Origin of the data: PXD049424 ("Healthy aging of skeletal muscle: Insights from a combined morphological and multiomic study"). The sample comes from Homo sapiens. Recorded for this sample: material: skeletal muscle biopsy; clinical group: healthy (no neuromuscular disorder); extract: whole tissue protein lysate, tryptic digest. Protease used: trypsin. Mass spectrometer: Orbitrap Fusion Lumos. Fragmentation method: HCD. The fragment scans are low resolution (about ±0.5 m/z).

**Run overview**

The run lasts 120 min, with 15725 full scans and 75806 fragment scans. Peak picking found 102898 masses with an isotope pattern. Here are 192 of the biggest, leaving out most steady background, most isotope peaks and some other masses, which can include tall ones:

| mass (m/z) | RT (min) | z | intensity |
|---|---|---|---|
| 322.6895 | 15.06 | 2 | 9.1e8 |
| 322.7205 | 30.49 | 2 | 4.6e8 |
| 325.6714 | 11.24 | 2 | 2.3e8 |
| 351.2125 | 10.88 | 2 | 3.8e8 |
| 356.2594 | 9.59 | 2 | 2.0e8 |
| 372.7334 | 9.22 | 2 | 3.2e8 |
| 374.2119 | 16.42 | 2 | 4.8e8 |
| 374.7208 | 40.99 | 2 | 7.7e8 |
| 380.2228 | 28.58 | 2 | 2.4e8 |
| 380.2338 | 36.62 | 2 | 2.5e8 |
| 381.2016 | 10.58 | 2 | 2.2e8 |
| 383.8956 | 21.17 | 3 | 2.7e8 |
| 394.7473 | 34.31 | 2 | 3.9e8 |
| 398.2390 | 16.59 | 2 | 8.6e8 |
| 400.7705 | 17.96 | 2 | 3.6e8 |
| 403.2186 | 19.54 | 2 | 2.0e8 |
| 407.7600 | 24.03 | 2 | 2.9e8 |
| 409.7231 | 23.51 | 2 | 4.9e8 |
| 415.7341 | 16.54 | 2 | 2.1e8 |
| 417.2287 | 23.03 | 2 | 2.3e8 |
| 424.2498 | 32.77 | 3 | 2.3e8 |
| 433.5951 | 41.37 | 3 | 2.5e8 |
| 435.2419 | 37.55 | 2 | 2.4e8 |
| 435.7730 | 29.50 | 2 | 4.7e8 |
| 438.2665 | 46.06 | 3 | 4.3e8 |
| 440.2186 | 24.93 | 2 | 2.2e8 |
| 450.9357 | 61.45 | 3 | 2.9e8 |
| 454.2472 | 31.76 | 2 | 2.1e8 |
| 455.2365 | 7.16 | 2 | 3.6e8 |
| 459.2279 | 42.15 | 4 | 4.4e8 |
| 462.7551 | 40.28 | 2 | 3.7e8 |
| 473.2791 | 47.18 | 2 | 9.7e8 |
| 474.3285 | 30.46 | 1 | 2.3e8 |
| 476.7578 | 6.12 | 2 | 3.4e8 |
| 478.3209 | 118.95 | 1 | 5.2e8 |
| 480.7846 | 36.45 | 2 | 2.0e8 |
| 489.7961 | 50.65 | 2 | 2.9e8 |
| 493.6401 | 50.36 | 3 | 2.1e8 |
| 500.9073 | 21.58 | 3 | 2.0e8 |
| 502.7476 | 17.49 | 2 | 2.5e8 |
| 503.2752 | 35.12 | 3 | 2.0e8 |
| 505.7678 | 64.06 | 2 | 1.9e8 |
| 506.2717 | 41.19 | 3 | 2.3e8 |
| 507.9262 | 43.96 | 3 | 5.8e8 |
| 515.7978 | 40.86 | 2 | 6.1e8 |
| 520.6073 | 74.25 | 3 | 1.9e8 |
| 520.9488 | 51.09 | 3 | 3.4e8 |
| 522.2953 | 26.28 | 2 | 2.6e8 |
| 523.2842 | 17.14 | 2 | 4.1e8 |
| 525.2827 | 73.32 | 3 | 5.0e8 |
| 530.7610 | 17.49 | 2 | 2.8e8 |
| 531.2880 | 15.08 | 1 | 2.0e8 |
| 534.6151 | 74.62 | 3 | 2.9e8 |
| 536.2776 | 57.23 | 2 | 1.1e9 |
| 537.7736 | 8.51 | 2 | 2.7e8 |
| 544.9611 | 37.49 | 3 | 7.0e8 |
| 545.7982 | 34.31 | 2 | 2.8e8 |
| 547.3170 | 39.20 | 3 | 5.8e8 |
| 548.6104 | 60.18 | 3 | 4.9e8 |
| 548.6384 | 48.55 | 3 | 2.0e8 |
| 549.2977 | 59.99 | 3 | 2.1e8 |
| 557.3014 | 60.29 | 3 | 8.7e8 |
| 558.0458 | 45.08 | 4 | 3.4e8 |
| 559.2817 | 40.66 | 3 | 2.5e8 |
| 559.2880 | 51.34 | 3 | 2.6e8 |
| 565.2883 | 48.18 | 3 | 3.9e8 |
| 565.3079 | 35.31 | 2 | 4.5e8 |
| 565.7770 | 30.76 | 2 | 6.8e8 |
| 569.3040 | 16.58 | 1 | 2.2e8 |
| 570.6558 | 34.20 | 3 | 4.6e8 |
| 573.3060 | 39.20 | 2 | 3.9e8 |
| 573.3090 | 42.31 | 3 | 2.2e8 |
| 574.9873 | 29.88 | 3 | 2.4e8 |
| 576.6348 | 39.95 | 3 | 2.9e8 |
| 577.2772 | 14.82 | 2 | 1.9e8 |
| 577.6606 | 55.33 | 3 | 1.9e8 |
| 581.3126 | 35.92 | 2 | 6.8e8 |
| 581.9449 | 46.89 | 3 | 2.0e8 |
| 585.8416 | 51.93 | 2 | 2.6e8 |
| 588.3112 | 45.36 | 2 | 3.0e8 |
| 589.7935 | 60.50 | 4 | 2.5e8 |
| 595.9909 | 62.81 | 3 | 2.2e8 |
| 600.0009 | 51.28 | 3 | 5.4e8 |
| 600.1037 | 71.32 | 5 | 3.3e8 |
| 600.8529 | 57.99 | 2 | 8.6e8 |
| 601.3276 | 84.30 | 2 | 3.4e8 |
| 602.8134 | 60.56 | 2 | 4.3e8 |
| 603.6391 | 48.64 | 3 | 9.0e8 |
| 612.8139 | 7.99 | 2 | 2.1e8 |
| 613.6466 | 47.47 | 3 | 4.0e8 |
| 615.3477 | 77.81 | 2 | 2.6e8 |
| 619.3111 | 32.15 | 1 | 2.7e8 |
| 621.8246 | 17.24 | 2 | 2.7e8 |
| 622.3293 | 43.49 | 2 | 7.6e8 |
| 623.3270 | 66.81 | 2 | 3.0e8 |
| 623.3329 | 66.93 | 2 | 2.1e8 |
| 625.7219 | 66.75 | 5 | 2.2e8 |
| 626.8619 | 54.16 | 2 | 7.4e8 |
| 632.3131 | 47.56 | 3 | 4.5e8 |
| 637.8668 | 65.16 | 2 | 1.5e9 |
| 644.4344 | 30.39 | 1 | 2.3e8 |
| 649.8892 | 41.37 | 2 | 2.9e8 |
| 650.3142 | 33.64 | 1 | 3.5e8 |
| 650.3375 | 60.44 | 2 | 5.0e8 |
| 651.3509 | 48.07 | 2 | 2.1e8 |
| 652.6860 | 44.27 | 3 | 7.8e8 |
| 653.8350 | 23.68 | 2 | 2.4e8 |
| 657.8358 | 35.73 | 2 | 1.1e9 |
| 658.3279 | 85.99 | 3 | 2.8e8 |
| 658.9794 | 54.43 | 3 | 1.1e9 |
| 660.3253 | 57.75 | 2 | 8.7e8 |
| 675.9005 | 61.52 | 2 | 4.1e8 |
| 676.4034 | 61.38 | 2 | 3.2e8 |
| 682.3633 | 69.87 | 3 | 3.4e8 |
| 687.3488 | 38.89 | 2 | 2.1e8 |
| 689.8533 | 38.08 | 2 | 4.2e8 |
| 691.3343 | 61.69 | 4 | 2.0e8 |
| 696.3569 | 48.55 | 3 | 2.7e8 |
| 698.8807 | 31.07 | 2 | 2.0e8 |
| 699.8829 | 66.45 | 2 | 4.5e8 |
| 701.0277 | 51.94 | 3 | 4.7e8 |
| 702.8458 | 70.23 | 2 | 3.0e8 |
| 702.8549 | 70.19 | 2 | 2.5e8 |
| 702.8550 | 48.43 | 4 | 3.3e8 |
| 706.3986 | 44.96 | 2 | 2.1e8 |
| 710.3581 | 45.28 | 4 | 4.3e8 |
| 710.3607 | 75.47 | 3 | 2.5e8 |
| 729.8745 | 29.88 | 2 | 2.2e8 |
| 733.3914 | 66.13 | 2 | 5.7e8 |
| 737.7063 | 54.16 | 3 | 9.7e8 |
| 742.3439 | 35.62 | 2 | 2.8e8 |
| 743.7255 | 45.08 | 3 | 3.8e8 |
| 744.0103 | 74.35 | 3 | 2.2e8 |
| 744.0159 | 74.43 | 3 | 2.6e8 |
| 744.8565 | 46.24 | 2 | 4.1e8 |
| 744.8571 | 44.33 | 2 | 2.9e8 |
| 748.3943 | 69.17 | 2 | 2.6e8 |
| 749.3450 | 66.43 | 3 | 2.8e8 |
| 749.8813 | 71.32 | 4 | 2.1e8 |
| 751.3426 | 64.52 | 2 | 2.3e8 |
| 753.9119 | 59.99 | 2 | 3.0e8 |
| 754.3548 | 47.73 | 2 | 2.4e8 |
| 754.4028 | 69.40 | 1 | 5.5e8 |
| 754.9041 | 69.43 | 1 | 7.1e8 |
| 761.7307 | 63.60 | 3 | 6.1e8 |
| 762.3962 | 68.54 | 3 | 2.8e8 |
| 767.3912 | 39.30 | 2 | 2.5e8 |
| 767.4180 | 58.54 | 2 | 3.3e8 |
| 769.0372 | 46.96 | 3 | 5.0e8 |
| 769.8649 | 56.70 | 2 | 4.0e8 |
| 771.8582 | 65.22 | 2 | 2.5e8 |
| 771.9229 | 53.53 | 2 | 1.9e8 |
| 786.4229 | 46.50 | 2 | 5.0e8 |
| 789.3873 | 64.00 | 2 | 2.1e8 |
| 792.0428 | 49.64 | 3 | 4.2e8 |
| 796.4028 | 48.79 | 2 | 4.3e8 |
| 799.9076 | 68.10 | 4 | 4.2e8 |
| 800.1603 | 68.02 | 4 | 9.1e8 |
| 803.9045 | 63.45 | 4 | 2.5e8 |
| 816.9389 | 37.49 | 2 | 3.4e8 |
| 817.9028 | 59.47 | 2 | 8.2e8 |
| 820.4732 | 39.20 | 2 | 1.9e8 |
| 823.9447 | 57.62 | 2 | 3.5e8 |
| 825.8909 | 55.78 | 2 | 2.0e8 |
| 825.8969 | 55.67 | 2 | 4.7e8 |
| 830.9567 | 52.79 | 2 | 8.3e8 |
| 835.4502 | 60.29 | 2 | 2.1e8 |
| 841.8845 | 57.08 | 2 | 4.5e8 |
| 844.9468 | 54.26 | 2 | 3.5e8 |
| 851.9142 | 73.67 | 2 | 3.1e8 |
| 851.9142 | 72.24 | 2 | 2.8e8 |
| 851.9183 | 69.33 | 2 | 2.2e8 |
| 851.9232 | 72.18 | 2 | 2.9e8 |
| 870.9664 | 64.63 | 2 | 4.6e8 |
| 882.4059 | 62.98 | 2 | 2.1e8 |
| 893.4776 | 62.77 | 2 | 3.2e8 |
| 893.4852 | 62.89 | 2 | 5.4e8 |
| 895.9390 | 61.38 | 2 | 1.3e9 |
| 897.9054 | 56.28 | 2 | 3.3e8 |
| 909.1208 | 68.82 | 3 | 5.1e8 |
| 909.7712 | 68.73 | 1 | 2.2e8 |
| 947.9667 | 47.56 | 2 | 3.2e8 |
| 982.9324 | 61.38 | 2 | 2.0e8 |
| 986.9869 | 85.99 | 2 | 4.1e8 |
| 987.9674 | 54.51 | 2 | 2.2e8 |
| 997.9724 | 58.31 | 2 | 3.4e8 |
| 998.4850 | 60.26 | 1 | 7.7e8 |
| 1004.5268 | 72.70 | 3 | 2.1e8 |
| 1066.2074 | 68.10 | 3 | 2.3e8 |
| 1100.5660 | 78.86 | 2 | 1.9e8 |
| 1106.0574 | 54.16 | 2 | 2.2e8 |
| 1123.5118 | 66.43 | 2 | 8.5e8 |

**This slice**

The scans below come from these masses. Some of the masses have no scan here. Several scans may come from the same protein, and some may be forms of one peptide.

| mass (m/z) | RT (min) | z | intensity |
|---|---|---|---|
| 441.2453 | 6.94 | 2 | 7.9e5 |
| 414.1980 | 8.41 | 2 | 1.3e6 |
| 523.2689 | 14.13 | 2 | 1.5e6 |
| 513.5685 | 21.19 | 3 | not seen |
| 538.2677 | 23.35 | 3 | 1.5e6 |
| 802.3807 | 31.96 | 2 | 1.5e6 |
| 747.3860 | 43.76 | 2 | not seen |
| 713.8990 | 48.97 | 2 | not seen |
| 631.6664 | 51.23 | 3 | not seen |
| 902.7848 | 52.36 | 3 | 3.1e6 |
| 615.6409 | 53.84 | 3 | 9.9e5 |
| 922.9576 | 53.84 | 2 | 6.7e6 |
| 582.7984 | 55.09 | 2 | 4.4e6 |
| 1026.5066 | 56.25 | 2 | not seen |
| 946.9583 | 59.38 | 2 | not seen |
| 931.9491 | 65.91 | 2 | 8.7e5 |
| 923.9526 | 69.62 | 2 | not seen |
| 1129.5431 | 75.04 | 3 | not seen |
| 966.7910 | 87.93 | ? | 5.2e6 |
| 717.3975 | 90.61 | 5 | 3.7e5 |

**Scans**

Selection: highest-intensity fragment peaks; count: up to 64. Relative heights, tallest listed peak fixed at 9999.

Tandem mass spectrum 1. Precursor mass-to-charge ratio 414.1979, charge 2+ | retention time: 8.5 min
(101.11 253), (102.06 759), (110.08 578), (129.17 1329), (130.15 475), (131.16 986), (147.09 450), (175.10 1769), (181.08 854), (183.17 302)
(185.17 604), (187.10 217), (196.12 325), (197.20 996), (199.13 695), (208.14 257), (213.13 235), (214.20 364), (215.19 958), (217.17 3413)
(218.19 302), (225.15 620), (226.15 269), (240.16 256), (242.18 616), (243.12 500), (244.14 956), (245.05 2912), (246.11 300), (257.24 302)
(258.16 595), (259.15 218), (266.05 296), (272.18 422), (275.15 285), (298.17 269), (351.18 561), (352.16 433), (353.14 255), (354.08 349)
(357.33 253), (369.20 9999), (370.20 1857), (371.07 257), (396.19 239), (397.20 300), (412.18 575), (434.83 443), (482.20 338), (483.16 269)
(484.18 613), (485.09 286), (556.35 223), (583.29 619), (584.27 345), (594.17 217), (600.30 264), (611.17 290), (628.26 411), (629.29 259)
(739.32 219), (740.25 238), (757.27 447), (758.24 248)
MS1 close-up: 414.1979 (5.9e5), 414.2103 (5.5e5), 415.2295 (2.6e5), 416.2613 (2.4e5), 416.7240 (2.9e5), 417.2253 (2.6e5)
Proposed peptides:
#1 DEVDPPR 0.99
Labelled peaks: 175.10 = y1; 272.18 = y2; 369.20 = y3; 484.18 = y4; 583.29 = y5; 245.05 = b2; 556.35 = b5; 351.18 = y3-18; 217.17 = a2; 370.20 = y3 M+1

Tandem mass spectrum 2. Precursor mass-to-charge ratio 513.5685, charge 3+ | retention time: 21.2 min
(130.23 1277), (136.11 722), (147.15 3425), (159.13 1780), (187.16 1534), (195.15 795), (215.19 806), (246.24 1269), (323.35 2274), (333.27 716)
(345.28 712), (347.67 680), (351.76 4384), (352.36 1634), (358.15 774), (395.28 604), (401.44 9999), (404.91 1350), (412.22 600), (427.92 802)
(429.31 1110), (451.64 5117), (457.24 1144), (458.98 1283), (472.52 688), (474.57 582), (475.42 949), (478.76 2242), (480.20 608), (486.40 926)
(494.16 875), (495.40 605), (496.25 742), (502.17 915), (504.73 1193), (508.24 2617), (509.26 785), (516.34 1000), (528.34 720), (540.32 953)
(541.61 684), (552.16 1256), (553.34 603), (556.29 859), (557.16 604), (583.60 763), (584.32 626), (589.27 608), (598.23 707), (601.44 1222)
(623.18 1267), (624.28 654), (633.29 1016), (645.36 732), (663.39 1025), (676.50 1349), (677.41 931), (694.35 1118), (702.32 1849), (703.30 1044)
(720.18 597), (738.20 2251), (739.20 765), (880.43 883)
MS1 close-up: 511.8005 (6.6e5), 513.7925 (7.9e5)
Proposed peptides:
#1 DAC[Trioxidation]REDVGHYVVK 0.90
Labelled peaks: 147.15 = y1; 246.24 = y2; 345.28 = y3; 508.24 = y4; 645.36 = y5; 323.35 = y5^2; 702.32 = y6; 351.76 = y6^2; 458.98 = y8^2; 601.44 = y10^2; 451.64 = y11^3; 475.42 = y12^3; 187.16 = b2; 494.16 = b4; 623.18 = b5; 738.20 = b6; 516.34 = b9^2; 720.18 = b6-18; 159.13 = a2; 401.44 = y7^2 or y10^3; 136.11 = imm(Y); 509.26 = y4 M+1; 624.28 = b5 M+1; 703.30 = y6 M+1; 739.20 = b6 M+1

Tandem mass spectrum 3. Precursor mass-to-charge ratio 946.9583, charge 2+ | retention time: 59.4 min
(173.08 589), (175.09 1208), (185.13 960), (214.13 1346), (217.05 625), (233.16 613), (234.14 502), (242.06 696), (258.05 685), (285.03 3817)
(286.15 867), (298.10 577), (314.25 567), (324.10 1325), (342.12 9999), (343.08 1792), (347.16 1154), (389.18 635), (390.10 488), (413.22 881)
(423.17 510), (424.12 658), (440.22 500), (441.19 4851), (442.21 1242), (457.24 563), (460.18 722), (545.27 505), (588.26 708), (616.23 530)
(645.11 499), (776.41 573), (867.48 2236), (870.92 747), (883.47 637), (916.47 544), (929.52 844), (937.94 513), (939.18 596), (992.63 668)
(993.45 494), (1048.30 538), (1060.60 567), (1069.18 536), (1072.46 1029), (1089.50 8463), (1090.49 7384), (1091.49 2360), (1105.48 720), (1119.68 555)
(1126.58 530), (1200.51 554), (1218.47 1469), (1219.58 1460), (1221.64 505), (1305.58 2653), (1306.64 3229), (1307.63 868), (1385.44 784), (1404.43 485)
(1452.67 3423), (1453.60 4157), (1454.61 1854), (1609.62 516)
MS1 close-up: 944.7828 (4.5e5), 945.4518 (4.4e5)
Proposed peptides:
#1 [Formyl]-NAAGVFSEPSESTGAITAR 0.90
Labelled peaks: 175.09 = y1; 347.16 = y3; 460.18 = y4; 1089.50 = y11; 545.27 = y11^2; 1218.47 = y12; 1452.67 = y14; 214.13 = b2; 285.03 = b3; 342.12 = b4; 441.19 = b5; 1072.46 = y11-17; 1200.51 = y12-18; 324.10 = b4-18; 423.17 = b5-18; 424.12 = b5-17; 883.47 = b9-18; 314.25 = a4; 413.22 = a5; 1305.58 = y13 or b13; 937.94 = precursor-18^2; 1090.49 = y11 M+1

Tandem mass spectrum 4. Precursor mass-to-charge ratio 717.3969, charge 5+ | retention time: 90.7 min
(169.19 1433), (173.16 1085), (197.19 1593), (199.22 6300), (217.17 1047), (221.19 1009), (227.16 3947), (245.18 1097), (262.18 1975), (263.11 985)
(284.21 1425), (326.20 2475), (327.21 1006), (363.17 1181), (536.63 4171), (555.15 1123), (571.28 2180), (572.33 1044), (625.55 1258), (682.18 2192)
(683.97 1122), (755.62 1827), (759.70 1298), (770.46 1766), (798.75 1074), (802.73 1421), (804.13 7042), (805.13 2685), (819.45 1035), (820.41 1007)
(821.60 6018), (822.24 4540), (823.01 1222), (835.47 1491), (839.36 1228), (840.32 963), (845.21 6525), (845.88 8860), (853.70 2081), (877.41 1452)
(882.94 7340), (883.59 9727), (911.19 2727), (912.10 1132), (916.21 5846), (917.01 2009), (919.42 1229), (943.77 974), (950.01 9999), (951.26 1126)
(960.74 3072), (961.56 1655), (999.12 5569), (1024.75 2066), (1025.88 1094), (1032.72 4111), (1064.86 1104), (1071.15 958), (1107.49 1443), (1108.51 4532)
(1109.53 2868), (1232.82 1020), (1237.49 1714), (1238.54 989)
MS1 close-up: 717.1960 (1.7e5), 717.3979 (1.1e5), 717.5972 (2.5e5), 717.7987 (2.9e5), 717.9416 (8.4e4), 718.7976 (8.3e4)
Proposed peptides:
#1 LLFNTFTVLAGEDLKVDVPFIGRPTPAVTWHK selected as M+1 0.85
Labelled peaks: 284.21 = y2; 571.28 = y4; 625.55 = y11^2; 682.18 = y12^2; 755.62 = y13^2; 804.13 = y14^2; 853.70 = y15^2; 911.19 = y16^2; 960.74 = y17^2; 1024.75 = y18^2; 759.70 = y20^3; 802.73 = y21^3; 821.60 = y22^3; 845.21 = y23^3; 882.94 = y24^3; 916.21 = y25^3; 950.01 = y26^3; 227.16 = b2; 819.45 = b7-18; 919.42 = b8-17; 199.22 = a2

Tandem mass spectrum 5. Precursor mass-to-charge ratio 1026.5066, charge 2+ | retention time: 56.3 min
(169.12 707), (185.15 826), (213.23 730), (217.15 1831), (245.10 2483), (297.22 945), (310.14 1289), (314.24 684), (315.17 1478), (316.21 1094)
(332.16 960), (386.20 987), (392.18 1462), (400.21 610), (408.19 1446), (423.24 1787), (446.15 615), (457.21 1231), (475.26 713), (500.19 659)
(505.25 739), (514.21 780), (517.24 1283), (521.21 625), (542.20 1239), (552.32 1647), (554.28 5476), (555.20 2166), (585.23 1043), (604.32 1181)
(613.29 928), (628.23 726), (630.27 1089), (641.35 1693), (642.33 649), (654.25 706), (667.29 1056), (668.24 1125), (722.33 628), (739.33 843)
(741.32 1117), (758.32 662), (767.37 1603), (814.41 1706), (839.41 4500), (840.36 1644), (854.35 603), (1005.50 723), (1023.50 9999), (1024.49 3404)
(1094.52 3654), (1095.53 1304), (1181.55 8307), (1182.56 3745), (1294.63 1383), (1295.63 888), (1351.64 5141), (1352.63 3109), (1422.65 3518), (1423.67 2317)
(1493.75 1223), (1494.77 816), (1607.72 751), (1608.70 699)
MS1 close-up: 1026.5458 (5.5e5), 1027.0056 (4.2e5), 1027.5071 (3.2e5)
Proposed peptides:
#1 IMAENAAGISAPSPTSPFYK 0.99
Labelled peaks: 310.14 = y2; 457.21 = y3; 554.28 = y4; 641.35 = y5; 839.41 = y7; 1023.50 = y9; 1094.52 = y10; 1181.55 = y11; 1294.63 = y12; 1351.64 = y13; 1422.65 = y14; 1493.75 = y15; 1607.72 = y16; 245.10 = b2; 630.27 = b6; 758.32 = b8; 1005.50 = y9-18; 667.29 = y13-18^2; 542.20 = b5-17; 613.29 = b6-17; 741.32 = b8-17; 854.35 = b9-17; 217.15 = a2; 555.20 = y4 M+1; 642.33 = y5 M+1; 840.36 = y7 M+1; 1024.49 = y9 M+1; 1095.53 = y10 M+1; 1182.56 = y11 M+1; 1295.63 = y12 M+1; 1352.63 = y13 M+1; 1423.67 = y14 M+1; 1494.77 = y15 M+1; 1608.70 = y16 M+1

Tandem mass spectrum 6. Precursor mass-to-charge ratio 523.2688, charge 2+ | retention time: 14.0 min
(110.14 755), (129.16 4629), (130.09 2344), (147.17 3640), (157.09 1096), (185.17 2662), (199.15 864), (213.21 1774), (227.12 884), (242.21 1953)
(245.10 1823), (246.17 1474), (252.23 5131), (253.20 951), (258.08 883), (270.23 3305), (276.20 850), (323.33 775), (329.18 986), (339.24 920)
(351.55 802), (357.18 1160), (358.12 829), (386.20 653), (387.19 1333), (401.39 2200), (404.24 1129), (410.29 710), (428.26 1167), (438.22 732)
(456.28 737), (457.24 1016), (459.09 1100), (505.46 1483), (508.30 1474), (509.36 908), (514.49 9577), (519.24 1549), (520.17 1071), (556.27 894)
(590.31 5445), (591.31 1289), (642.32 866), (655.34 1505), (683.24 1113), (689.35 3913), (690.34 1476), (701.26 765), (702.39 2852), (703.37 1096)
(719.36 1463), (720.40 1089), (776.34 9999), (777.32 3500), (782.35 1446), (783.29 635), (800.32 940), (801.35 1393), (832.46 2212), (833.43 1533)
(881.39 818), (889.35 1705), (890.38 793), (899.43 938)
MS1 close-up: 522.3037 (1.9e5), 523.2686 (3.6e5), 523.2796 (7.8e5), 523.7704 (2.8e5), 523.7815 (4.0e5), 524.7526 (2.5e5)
Relative to scan 2, this peptide measures about 493.16 Da lighter. Recurring here: scan 2's y1, y2, y4, y5^2 and y6. Shifted by that mass: that scan's b6 to 245.10 (b2 here).
Proposed peptides:
#1 EDVGHYVVK 0.99
Labelled peaks: 147.17 = y1; 246.17 = y2; 508.30 = y4; 323.33 = y5^2; 702.39 = y6; 801.35 = y7; 401.39 = y7^2; 245.10 = b2; 701.26 = b6; 800.32 = b7; 899.43 = b8; 129.16 = y1-18; 227.12 = b2-18; 683.24 = b6-18; 782.35 = b7-18; 881.39 = b8-18; 514.49 = precursor-18^2; 110.14 = imm(H); 703.37 = y6 M+1; 783.29 = b7-18 M+1

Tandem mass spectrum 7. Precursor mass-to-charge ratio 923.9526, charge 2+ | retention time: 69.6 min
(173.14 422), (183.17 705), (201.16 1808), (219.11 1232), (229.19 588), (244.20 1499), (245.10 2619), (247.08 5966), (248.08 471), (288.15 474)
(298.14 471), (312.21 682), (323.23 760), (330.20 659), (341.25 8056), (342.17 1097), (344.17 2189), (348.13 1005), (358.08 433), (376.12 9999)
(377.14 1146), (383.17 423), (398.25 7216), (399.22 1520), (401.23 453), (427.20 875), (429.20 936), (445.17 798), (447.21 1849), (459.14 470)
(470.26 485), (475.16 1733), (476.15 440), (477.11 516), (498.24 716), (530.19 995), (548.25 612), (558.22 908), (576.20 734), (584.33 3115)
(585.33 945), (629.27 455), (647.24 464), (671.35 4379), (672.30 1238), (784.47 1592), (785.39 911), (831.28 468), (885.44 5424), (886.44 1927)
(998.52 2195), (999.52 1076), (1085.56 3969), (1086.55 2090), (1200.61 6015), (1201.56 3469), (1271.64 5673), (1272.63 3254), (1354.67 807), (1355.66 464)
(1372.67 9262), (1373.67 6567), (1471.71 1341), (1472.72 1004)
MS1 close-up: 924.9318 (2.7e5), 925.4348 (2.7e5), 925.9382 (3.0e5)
Proposed peptides:
#1 MDEVTADSITLSWGPPK 0.99
Labelled peaks: 244.20 = y2; 341.25 = y3; 398.25 = y4; 584.33 = y5; 671.35 = y6; 784.47 = y7; 885.44 = y8; 998.52 = y9; 1085.56 = y10; 1200.61 = y11; 1271.64 = y12; 1372.67 = y13; 1471.71 = y14; 247.08 = b2; 376.12 = b3; 475.16 = b4; 576.20 = b5; 647.24 = b6; 323.23 = y3-18; 1354.67 = y13-18; 229.19 = b2-18; 358.08 = b3-18; 558.22 = b5-18; 629.27 = b6-18; 831.28 = b8-18; 219.11 = a2; 348.13 = a3; 447.21 = a4; 548.25 = a5; 377.14 = b3 M+1; 399.22 = y4 M+1; 476.15 = b4 M+1; 585.33 = y5 M+1; 672.30 = y6 M+1; 785.39 = y7 M+1; 886.44 = y8 M+1; 999.52 = y9 M+1; 1086.55 = y10 M+1; 1201.56 = y11 M+1; 1272.63 = y12 M+1; 1373.67 = y13 M+1; 1472.72 = y14 M+1

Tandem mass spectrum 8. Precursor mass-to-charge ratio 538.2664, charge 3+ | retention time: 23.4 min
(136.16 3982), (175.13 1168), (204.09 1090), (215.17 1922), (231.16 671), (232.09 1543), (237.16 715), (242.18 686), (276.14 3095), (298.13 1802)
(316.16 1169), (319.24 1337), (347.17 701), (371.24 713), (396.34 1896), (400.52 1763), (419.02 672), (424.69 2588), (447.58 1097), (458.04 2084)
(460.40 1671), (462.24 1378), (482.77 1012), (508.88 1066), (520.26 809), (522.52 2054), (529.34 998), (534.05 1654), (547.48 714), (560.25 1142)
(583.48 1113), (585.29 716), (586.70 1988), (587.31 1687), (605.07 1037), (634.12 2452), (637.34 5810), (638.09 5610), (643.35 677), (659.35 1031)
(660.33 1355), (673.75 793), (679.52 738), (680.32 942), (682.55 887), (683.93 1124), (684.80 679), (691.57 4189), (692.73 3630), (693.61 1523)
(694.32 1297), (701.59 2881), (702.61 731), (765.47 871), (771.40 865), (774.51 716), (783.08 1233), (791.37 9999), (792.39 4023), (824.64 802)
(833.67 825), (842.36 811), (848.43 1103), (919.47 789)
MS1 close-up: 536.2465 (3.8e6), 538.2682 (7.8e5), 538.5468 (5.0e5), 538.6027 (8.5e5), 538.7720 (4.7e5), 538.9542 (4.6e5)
Proposed peptides:
#1 AC[Carbamidomethyl]DTVFKPGPPGNPR 0.99
Labelled peaks: 175.13 = y1; 637.34 = y6; 791.37 = y8; 396.34 = y8^2; 534.05 = y10^2; 583.48 = y11^2; 634.12 = y12^2; 691.57 = y13^2; 771.40 = y14^2; 232.09 = b2; 347.17 = b3; 204.09 = a2; 319.24 = y6^2 or a3; 460.40 = b8^2 or y9^2; 694.32 = b6 or y7; 792.39 = y8 M+1

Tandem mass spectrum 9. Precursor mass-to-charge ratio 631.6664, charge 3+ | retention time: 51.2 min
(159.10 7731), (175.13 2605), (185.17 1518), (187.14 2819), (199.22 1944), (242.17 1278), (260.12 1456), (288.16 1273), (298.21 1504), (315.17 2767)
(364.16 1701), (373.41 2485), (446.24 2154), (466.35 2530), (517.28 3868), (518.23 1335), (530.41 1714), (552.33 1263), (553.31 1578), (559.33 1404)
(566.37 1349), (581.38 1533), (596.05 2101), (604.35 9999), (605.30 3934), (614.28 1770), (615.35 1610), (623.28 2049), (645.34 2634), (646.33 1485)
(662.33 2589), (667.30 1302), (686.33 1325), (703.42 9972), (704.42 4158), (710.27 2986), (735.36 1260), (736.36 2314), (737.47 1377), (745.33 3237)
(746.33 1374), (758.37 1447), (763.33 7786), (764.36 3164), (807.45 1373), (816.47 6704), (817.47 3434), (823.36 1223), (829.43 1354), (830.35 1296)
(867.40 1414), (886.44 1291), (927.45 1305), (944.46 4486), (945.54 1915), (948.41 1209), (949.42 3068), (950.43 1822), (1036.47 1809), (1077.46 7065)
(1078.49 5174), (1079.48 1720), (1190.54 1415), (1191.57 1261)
Proposed peptides:
#1 RDTSTTTWQIVSATVAR 0.99
Labelled peaks: 175.13 = y1; 446.24 = y4; 517.28 = y5; 604.35 = y6; 703.42 = y7; 816.47 = y8; 944.46 = y9; 187.14 = b3^2; 662.33 = b6; 763.33 = b7; 949.42 = b8; 1077.46 = b9; 1190.54 = b10; 596.05 = b10^2; 686.33 = y7-17; 745.33 = b7-18; 466.35 = b8-18^2; 530.41 = b9-18^2; 735.36 = a7; 645.34 = b11^2 or b6-17; 159.10 = imm(W); 518.23 = y5 M+1; 605.30 = y6 M+1; 704.42 = y7 M+1; 764.36 = b7 M+1; 817.47 = y8 M+1; 945.54 = y9 M+1; 950.43 = b8 M+1; 1078.49 = b9 M+1; 1191.57 = b10 M+1

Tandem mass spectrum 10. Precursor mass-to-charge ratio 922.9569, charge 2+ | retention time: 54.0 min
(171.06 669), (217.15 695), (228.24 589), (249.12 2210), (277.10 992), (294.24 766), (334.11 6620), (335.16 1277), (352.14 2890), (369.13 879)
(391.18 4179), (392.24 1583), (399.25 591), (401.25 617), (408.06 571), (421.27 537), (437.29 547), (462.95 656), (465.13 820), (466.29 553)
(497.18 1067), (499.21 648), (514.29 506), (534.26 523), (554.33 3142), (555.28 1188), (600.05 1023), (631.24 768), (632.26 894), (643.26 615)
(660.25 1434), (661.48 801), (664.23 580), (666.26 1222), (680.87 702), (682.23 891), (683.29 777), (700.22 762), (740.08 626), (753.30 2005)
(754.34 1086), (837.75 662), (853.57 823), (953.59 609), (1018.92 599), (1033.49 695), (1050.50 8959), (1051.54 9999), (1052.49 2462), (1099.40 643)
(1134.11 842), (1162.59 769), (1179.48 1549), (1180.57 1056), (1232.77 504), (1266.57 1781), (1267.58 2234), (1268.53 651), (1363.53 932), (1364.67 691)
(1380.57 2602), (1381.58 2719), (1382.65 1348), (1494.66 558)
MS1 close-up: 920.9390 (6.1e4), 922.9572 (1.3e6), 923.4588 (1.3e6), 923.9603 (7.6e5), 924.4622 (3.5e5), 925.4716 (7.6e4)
Proposed peptides:
#1 STYLNSEPTVAQYPFK 0.99
Labelled peaks: 294.24 = y2; 391.18 = y3; 554.33 = y4; 682.23 = y5; 753.30 = y6; 953.59 = y8; 1050.50 = y9; 1179.48 = y10; 1266.57 = y11; 1380.57 = y12; 352.14 = b3; 465.13 = b4; 666.26 = b6; 277.10 = y2-17; 664.23 = y5-18; 1033.49 = y9-17; 1162.59 = y10-17; 1363.53 = y12-17; 171.06 = b2-18; 334.11 = b3-18; 437.29 = a4; 392.24 = y3 M+1; 555.28 = y4 M+1; 754.34 = y6 M+1; 1180.57 = y10 M+1; 1364.67 = y12-17 M+1; 1381.58 = y12 M+1

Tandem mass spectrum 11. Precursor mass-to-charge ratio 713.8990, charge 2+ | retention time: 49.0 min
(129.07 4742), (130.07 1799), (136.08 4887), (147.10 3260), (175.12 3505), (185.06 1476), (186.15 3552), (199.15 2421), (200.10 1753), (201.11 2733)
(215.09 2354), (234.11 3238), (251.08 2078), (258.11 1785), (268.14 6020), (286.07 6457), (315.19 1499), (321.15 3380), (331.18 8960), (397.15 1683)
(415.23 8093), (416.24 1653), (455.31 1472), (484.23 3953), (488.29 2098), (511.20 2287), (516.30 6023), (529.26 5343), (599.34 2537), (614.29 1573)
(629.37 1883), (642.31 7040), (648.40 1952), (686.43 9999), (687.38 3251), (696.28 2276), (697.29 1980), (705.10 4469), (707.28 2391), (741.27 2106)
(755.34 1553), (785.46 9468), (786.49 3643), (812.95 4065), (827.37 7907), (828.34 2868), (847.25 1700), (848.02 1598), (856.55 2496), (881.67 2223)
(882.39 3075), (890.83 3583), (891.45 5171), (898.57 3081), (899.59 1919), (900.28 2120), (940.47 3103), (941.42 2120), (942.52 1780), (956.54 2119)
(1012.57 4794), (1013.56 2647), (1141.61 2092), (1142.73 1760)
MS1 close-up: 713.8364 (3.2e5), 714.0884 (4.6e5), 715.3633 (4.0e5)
Proposed peptides:
#1 [Formyl]-VSAENIVGIGKPSK 0.85
Labelled peaks: 147.10 = y1; 234.11 = y2; 331.18 = y3; 516.30 = y5; 629.37 = y6; 686.43 = y7; 785.46 = y8; 898.57 = y9; 1012.57 = y10; 1141.61 = y11; 215.09 = b2; 286.07 = b3; 415.23 = b4; 529.26 = b5; 642.31 = b6; 741.27 = b7; 129.07 = y1-18; 268.14 = b3-18; 397.15 = b4-18; 511.20 = b5-18; 258.11 = a3; 614.29 = a6; 705.10 = precursor-18^2; 416.24 = b4 M+1; 687.38 = y7 M+1; 786.49 = y8 M+1; 899.59 = y9 M+1; 1013.56 = y10 M+1; 1142.73 = y11 M+1

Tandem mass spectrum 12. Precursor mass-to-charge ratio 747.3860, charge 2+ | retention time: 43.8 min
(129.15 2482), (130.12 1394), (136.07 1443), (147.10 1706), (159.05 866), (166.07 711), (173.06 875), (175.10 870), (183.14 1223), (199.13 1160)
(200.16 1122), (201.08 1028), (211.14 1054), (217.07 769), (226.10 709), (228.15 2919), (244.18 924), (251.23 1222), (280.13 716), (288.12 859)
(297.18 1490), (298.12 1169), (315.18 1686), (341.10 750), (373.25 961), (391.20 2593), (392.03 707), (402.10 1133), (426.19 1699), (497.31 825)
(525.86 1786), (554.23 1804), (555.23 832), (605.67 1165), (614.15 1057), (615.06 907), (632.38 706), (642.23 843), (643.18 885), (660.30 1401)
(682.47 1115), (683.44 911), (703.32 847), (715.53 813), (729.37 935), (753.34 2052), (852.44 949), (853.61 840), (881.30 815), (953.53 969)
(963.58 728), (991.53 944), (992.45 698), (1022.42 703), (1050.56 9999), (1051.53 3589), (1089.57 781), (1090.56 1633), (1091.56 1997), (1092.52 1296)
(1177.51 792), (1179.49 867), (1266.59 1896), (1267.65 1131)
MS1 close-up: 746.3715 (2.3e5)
Compared with scan 10, the neutral mass is about 351.14 Da lighter. Recurring here: scan 10's y3, y4, y5, y6, y8, y9, y10 and y11. Moved by the same mass: that scan's b6 to 315.18 (b3 here).
Proposed peptides:
#1 LNSEPTVAQYPFK 0.99
Labelled peaks: 147.10 = y1; 391.20 = y3; 554.23 = y4; 682.47 = y5; 753.34 = y6; 852.44 = y7; 953.53 = y8; 1050.56 = y9; 525.86 = y9^2; 1179.49 = y10; 1266.59 = y11; 228.15 = b2; 315.18 = b3; 642.23 = b6; 129.15 = y1-18; 373.25 = y3-18; 211.14 = b2-17; 297.18 = b3-18; 426.19 = b4-18; 136.07 = imm(Y); 392.03 = y3 M+1; 555.23 = y4 M+1; 1051.53 = y9 M+1; 1267.65 = y11 M+1

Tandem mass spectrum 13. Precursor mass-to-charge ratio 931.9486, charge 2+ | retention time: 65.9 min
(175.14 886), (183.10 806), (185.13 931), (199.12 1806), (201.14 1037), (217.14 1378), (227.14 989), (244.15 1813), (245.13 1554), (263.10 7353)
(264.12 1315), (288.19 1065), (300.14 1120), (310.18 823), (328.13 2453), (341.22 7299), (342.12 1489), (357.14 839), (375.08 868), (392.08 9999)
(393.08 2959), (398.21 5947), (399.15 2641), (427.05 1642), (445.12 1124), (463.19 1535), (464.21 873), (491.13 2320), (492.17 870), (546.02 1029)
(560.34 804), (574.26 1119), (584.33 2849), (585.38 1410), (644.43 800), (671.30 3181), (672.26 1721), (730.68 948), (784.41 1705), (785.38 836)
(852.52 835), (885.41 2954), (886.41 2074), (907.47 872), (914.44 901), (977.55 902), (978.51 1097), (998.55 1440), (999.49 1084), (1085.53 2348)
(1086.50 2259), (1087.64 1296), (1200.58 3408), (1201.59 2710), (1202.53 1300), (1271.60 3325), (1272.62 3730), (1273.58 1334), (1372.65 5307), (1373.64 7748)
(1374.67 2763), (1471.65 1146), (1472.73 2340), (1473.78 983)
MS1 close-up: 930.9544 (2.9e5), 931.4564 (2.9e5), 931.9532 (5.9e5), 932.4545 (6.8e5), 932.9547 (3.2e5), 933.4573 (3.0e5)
Compared with scan 7, this peptide measures about 15.99 Da heavier. Recurring here: that scan's y7, y8, y9, y10, y11, y12, y13 and y14. Moved by the same mass: that scan's b2 to 263.10, b3 to 392.08, b4 to 491.13.
Proposed peptides:
#1 M[Oxidation]DEVTADSITLSWGPPK 0.99
Labelled peaks: 244.15 = y2; 341.22 = y3; 398.21 = y4; 584.33 = y5; 671.30 = y6; 784.41 = y7; 885.41 = y8; 998.55 = y9; 1085.53 = y10; 1200.58 = y11; 1271.60 = y12; 1372.65 = y13; 1471.65 = y14; 263.10 = b2; 392.08 = b3; 491.13 = b4; 978.51 = b9; 227.14 = y2-17; 574.26 = b5-18; 463.19 = a4; 393.08 = b3 M+1; 492.17 = b4 M+1; 585.38 = y5 M+1; 672.26 = y6 M+1; 785.38 = y7 M+1; 886.41 = y8 M+1; 999.49 = y9 M+1; 1201.59 = y11 M+1

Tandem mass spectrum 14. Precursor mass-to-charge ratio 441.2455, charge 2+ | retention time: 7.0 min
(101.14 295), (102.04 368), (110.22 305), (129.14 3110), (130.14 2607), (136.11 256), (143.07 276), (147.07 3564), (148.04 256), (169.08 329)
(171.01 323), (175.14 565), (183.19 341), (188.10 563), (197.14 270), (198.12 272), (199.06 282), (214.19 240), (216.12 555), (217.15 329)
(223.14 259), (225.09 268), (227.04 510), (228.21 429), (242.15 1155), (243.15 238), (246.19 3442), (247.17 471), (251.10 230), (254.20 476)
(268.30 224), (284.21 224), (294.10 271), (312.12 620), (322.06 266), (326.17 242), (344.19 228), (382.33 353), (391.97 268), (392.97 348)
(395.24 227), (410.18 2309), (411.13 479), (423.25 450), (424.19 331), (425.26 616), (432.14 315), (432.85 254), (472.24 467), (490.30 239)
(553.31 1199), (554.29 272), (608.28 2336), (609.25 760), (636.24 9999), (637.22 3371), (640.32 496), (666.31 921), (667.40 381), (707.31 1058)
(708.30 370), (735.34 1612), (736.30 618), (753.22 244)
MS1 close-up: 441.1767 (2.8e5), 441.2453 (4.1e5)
Proposed peptides:
#1 [Formyl]-GRPAPEVK 0.85
Labelled peaks: 147.07 = y1; 246.19 = y2; 472.24 = y4; 640.32 = y6; 242.15 = b2; 410.18 = b4; 636.24 = b6; 735.34 = b7; 129.14 = y1-18; 225.09 = b2-17; 322.06 = b3-17; 490.30 = b5-17; 214.19 = a2; 608.28 = a6; 707.31 = a7; 411.13 = b4 M+1; 637.22 = b6 M+1; 736.30 = b7 M+1

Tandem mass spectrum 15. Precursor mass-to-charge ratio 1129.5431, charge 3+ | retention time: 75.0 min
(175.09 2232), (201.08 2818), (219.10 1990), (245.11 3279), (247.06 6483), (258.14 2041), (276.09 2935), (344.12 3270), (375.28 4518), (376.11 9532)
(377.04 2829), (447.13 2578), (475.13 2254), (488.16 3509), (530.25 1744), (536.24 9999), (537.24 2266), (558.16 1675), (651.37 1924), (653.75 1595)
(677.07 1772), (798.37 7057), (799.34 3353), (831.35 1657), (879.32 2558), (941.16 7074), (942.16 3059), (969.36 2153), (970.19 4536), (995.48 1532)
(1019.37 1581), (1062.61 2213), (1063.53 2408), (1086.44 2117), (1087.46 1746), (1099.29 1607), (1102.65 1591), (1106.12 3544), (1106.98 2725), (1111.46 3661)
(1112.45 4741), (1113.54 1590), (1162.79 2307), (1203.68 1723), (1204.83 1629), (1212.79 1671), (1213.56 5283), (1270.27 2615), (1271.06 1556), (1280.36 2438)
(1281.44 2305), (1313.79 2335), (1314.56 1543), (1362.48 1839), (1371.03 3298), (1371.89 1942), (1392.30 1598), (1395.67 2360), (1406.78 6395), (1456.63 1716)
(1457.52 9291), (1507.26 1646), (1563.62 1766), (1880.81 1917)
Against scan 7, the neutral mass is about 1539.72 Da heavier. Recurring here: scan 7's b2, b3 and b4. Moved by the same mass: scan 7's y3 to 1880.81 (y17 here).
Proposed peptides:
#1 MDEVTADSITLSWGPPKYDGGSSINNYIVEK 0.99
Labelled peaks: 276.09 = y2; 375.28 = y3; 488.16 = y4; 245.11 = y4^2; 651.37 = y5; 879.32 = y7; 1395.67 = y13; 1880.81 = y17; 941.16 = y17^2; 969.36 = y18^2; 1106.12 = y20^2; 1162.79 = y21^2; 1213.56 = y22^2; 1371.03 = y25^2; 1456.63 = y27^2; 247.06 = b2; 376.11 = b3; 475.13 = b4; 1063.53 = b10; 1111.46 = b21^2; 258.14 = y2-18; 558.16 = b5-18; 831.35 = b8-18; 219.10 = a2; 447.13 = a4; 1062.61 = y19^2 or y9-17; 377.04 = b3 M+1

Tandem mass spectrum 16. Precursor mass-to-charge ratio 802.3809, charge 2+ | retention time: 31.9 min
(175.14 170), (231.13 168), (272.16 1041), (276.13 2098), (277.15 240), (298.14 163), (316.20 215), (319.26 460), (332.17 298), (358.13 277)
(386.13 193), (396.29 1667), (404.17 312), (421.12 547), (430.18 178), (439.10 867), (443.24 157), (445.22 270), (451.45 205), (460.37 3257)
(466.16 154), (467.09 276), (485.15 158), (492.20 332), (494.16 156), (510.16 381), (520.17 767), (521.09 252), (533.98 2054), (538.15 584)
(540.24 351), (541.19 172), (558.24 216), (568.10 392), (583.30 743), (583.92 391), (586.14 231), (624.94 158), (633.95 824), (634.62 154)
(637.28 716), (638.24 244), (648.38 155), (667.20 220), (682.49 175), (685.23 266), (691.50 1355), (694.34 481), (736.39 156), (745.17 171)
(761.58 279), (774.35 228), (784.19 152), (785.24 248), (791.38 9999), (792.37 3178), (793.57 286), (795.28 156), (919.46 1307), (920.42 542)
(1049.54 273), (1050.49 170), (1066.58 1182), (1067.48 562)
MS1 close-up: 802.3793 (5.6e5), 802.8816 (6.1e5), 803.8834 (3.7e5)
Against scan 8, this peptide measures about 9.03 Da lighter. Shared peaks include scan 8's y1, y6, y8, y8^2, y10^2, y11^2, y12^2 and y13^2.
Proposed peptides:
#1 AC[Trioxidation]DTVFKPGPPGNPR 0.85
Labelled peaks: 175.14 = y1; 272.16 = y2; 443.24 = y4; 540.24 = y5; 637.28 = y6; 694.34 = y7; 791.38 = y8; 396.29 = y8^2; 919.46 = y9; 460.37 = y9^2; 1066.58 = y10; 533.98 = y10^2; 583.30 = y11^2; 633.95 = y12^2; 691.50 = y13^2; 439.10 = b4; 538.15 = b5; 685.23 = b6; 774.35 = y8-17; 1049.54 = y10-17; 421.12 = b4-18; 520.17 = b5-18; 667.20 = b6-18; 795.28 = b7-18; 510.16 = a5; 638.24 = y6 M+1; 792.37 = y8 M+1; 920.42 = y9 M+1; 1050.49 = y10-17 M+1; 1067.48 = y10 M+1

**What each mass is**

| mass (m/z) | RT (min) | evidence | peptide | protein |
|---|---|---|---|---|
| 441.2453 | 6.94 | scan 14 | [Formyl]-GRPAPEVK | TTN |
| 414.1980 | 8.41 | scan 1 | DEVDPPR | TTN |
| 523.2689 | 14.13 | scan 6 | EDVGHYVVK | TTN |
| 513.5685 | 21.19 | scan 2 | DAC[Trioxidation]REDVGHYVVK | TTN |
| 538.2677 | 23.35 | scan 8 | AC[Carbamidomethyl]DTVFKPGPPGNPR | TTN |
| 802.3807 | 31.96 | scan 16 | AC[Trioxidation]DTVFKPGPPGNPR | TTN |
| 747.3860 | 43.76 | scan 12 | LNSEPTVAQYPFK | TTN |
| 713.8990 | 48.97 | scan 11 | [Formyl]-VSAENIVGIGKPSK | TTN |
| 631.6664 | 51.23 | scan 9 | RDTSTTTWQIVSATVAR | TTN |
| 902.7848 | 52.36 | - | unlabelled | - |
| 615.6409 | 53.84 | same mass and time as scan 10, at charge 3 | STYLNSEPTVAQYPFK | TTN |
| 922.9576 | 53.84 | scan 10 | STYLNSEPTVAQYPFK | TTN |
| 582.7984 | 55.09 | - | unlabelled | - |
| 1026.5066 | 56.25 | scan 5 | IMAENAAGISAPSPTSPFYK | TTN |
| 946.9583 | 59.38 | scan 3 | [Formyl]-NAAGVFSEPSESTGAITAR | TTN |
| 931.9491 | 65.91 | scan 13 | M[Oxidation]DEVTADSITLSWGPPK | TTN |
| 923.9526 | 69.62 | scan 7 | MDEVTADSITLSWGPPK | TTN |
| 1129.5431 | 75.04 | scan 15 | MDEVTADSITLSWGPPKYDGGSSINNYIVEK | TTN |
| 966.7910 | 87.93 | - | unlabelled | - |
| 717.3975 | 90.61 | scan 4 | LLFNTFTVLAGEDLKVDVPFIGRPTPAVTWHK selected as M+1 | TTN |

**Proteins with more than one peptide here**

- Scans 1, 2, 3, 4, 5, 6, 7, 8, 9, 10, 11, 12, 13, 14, 15 and 16: 14 peptides of Titin (TTN, Q8WZ42). These scans cover residues 22656-22690, 22813-22820, 23079-23110, 23136-23148, 23177-23224, 23251-23266, 23342-23355 and 23444-23469 of its 34350 residues.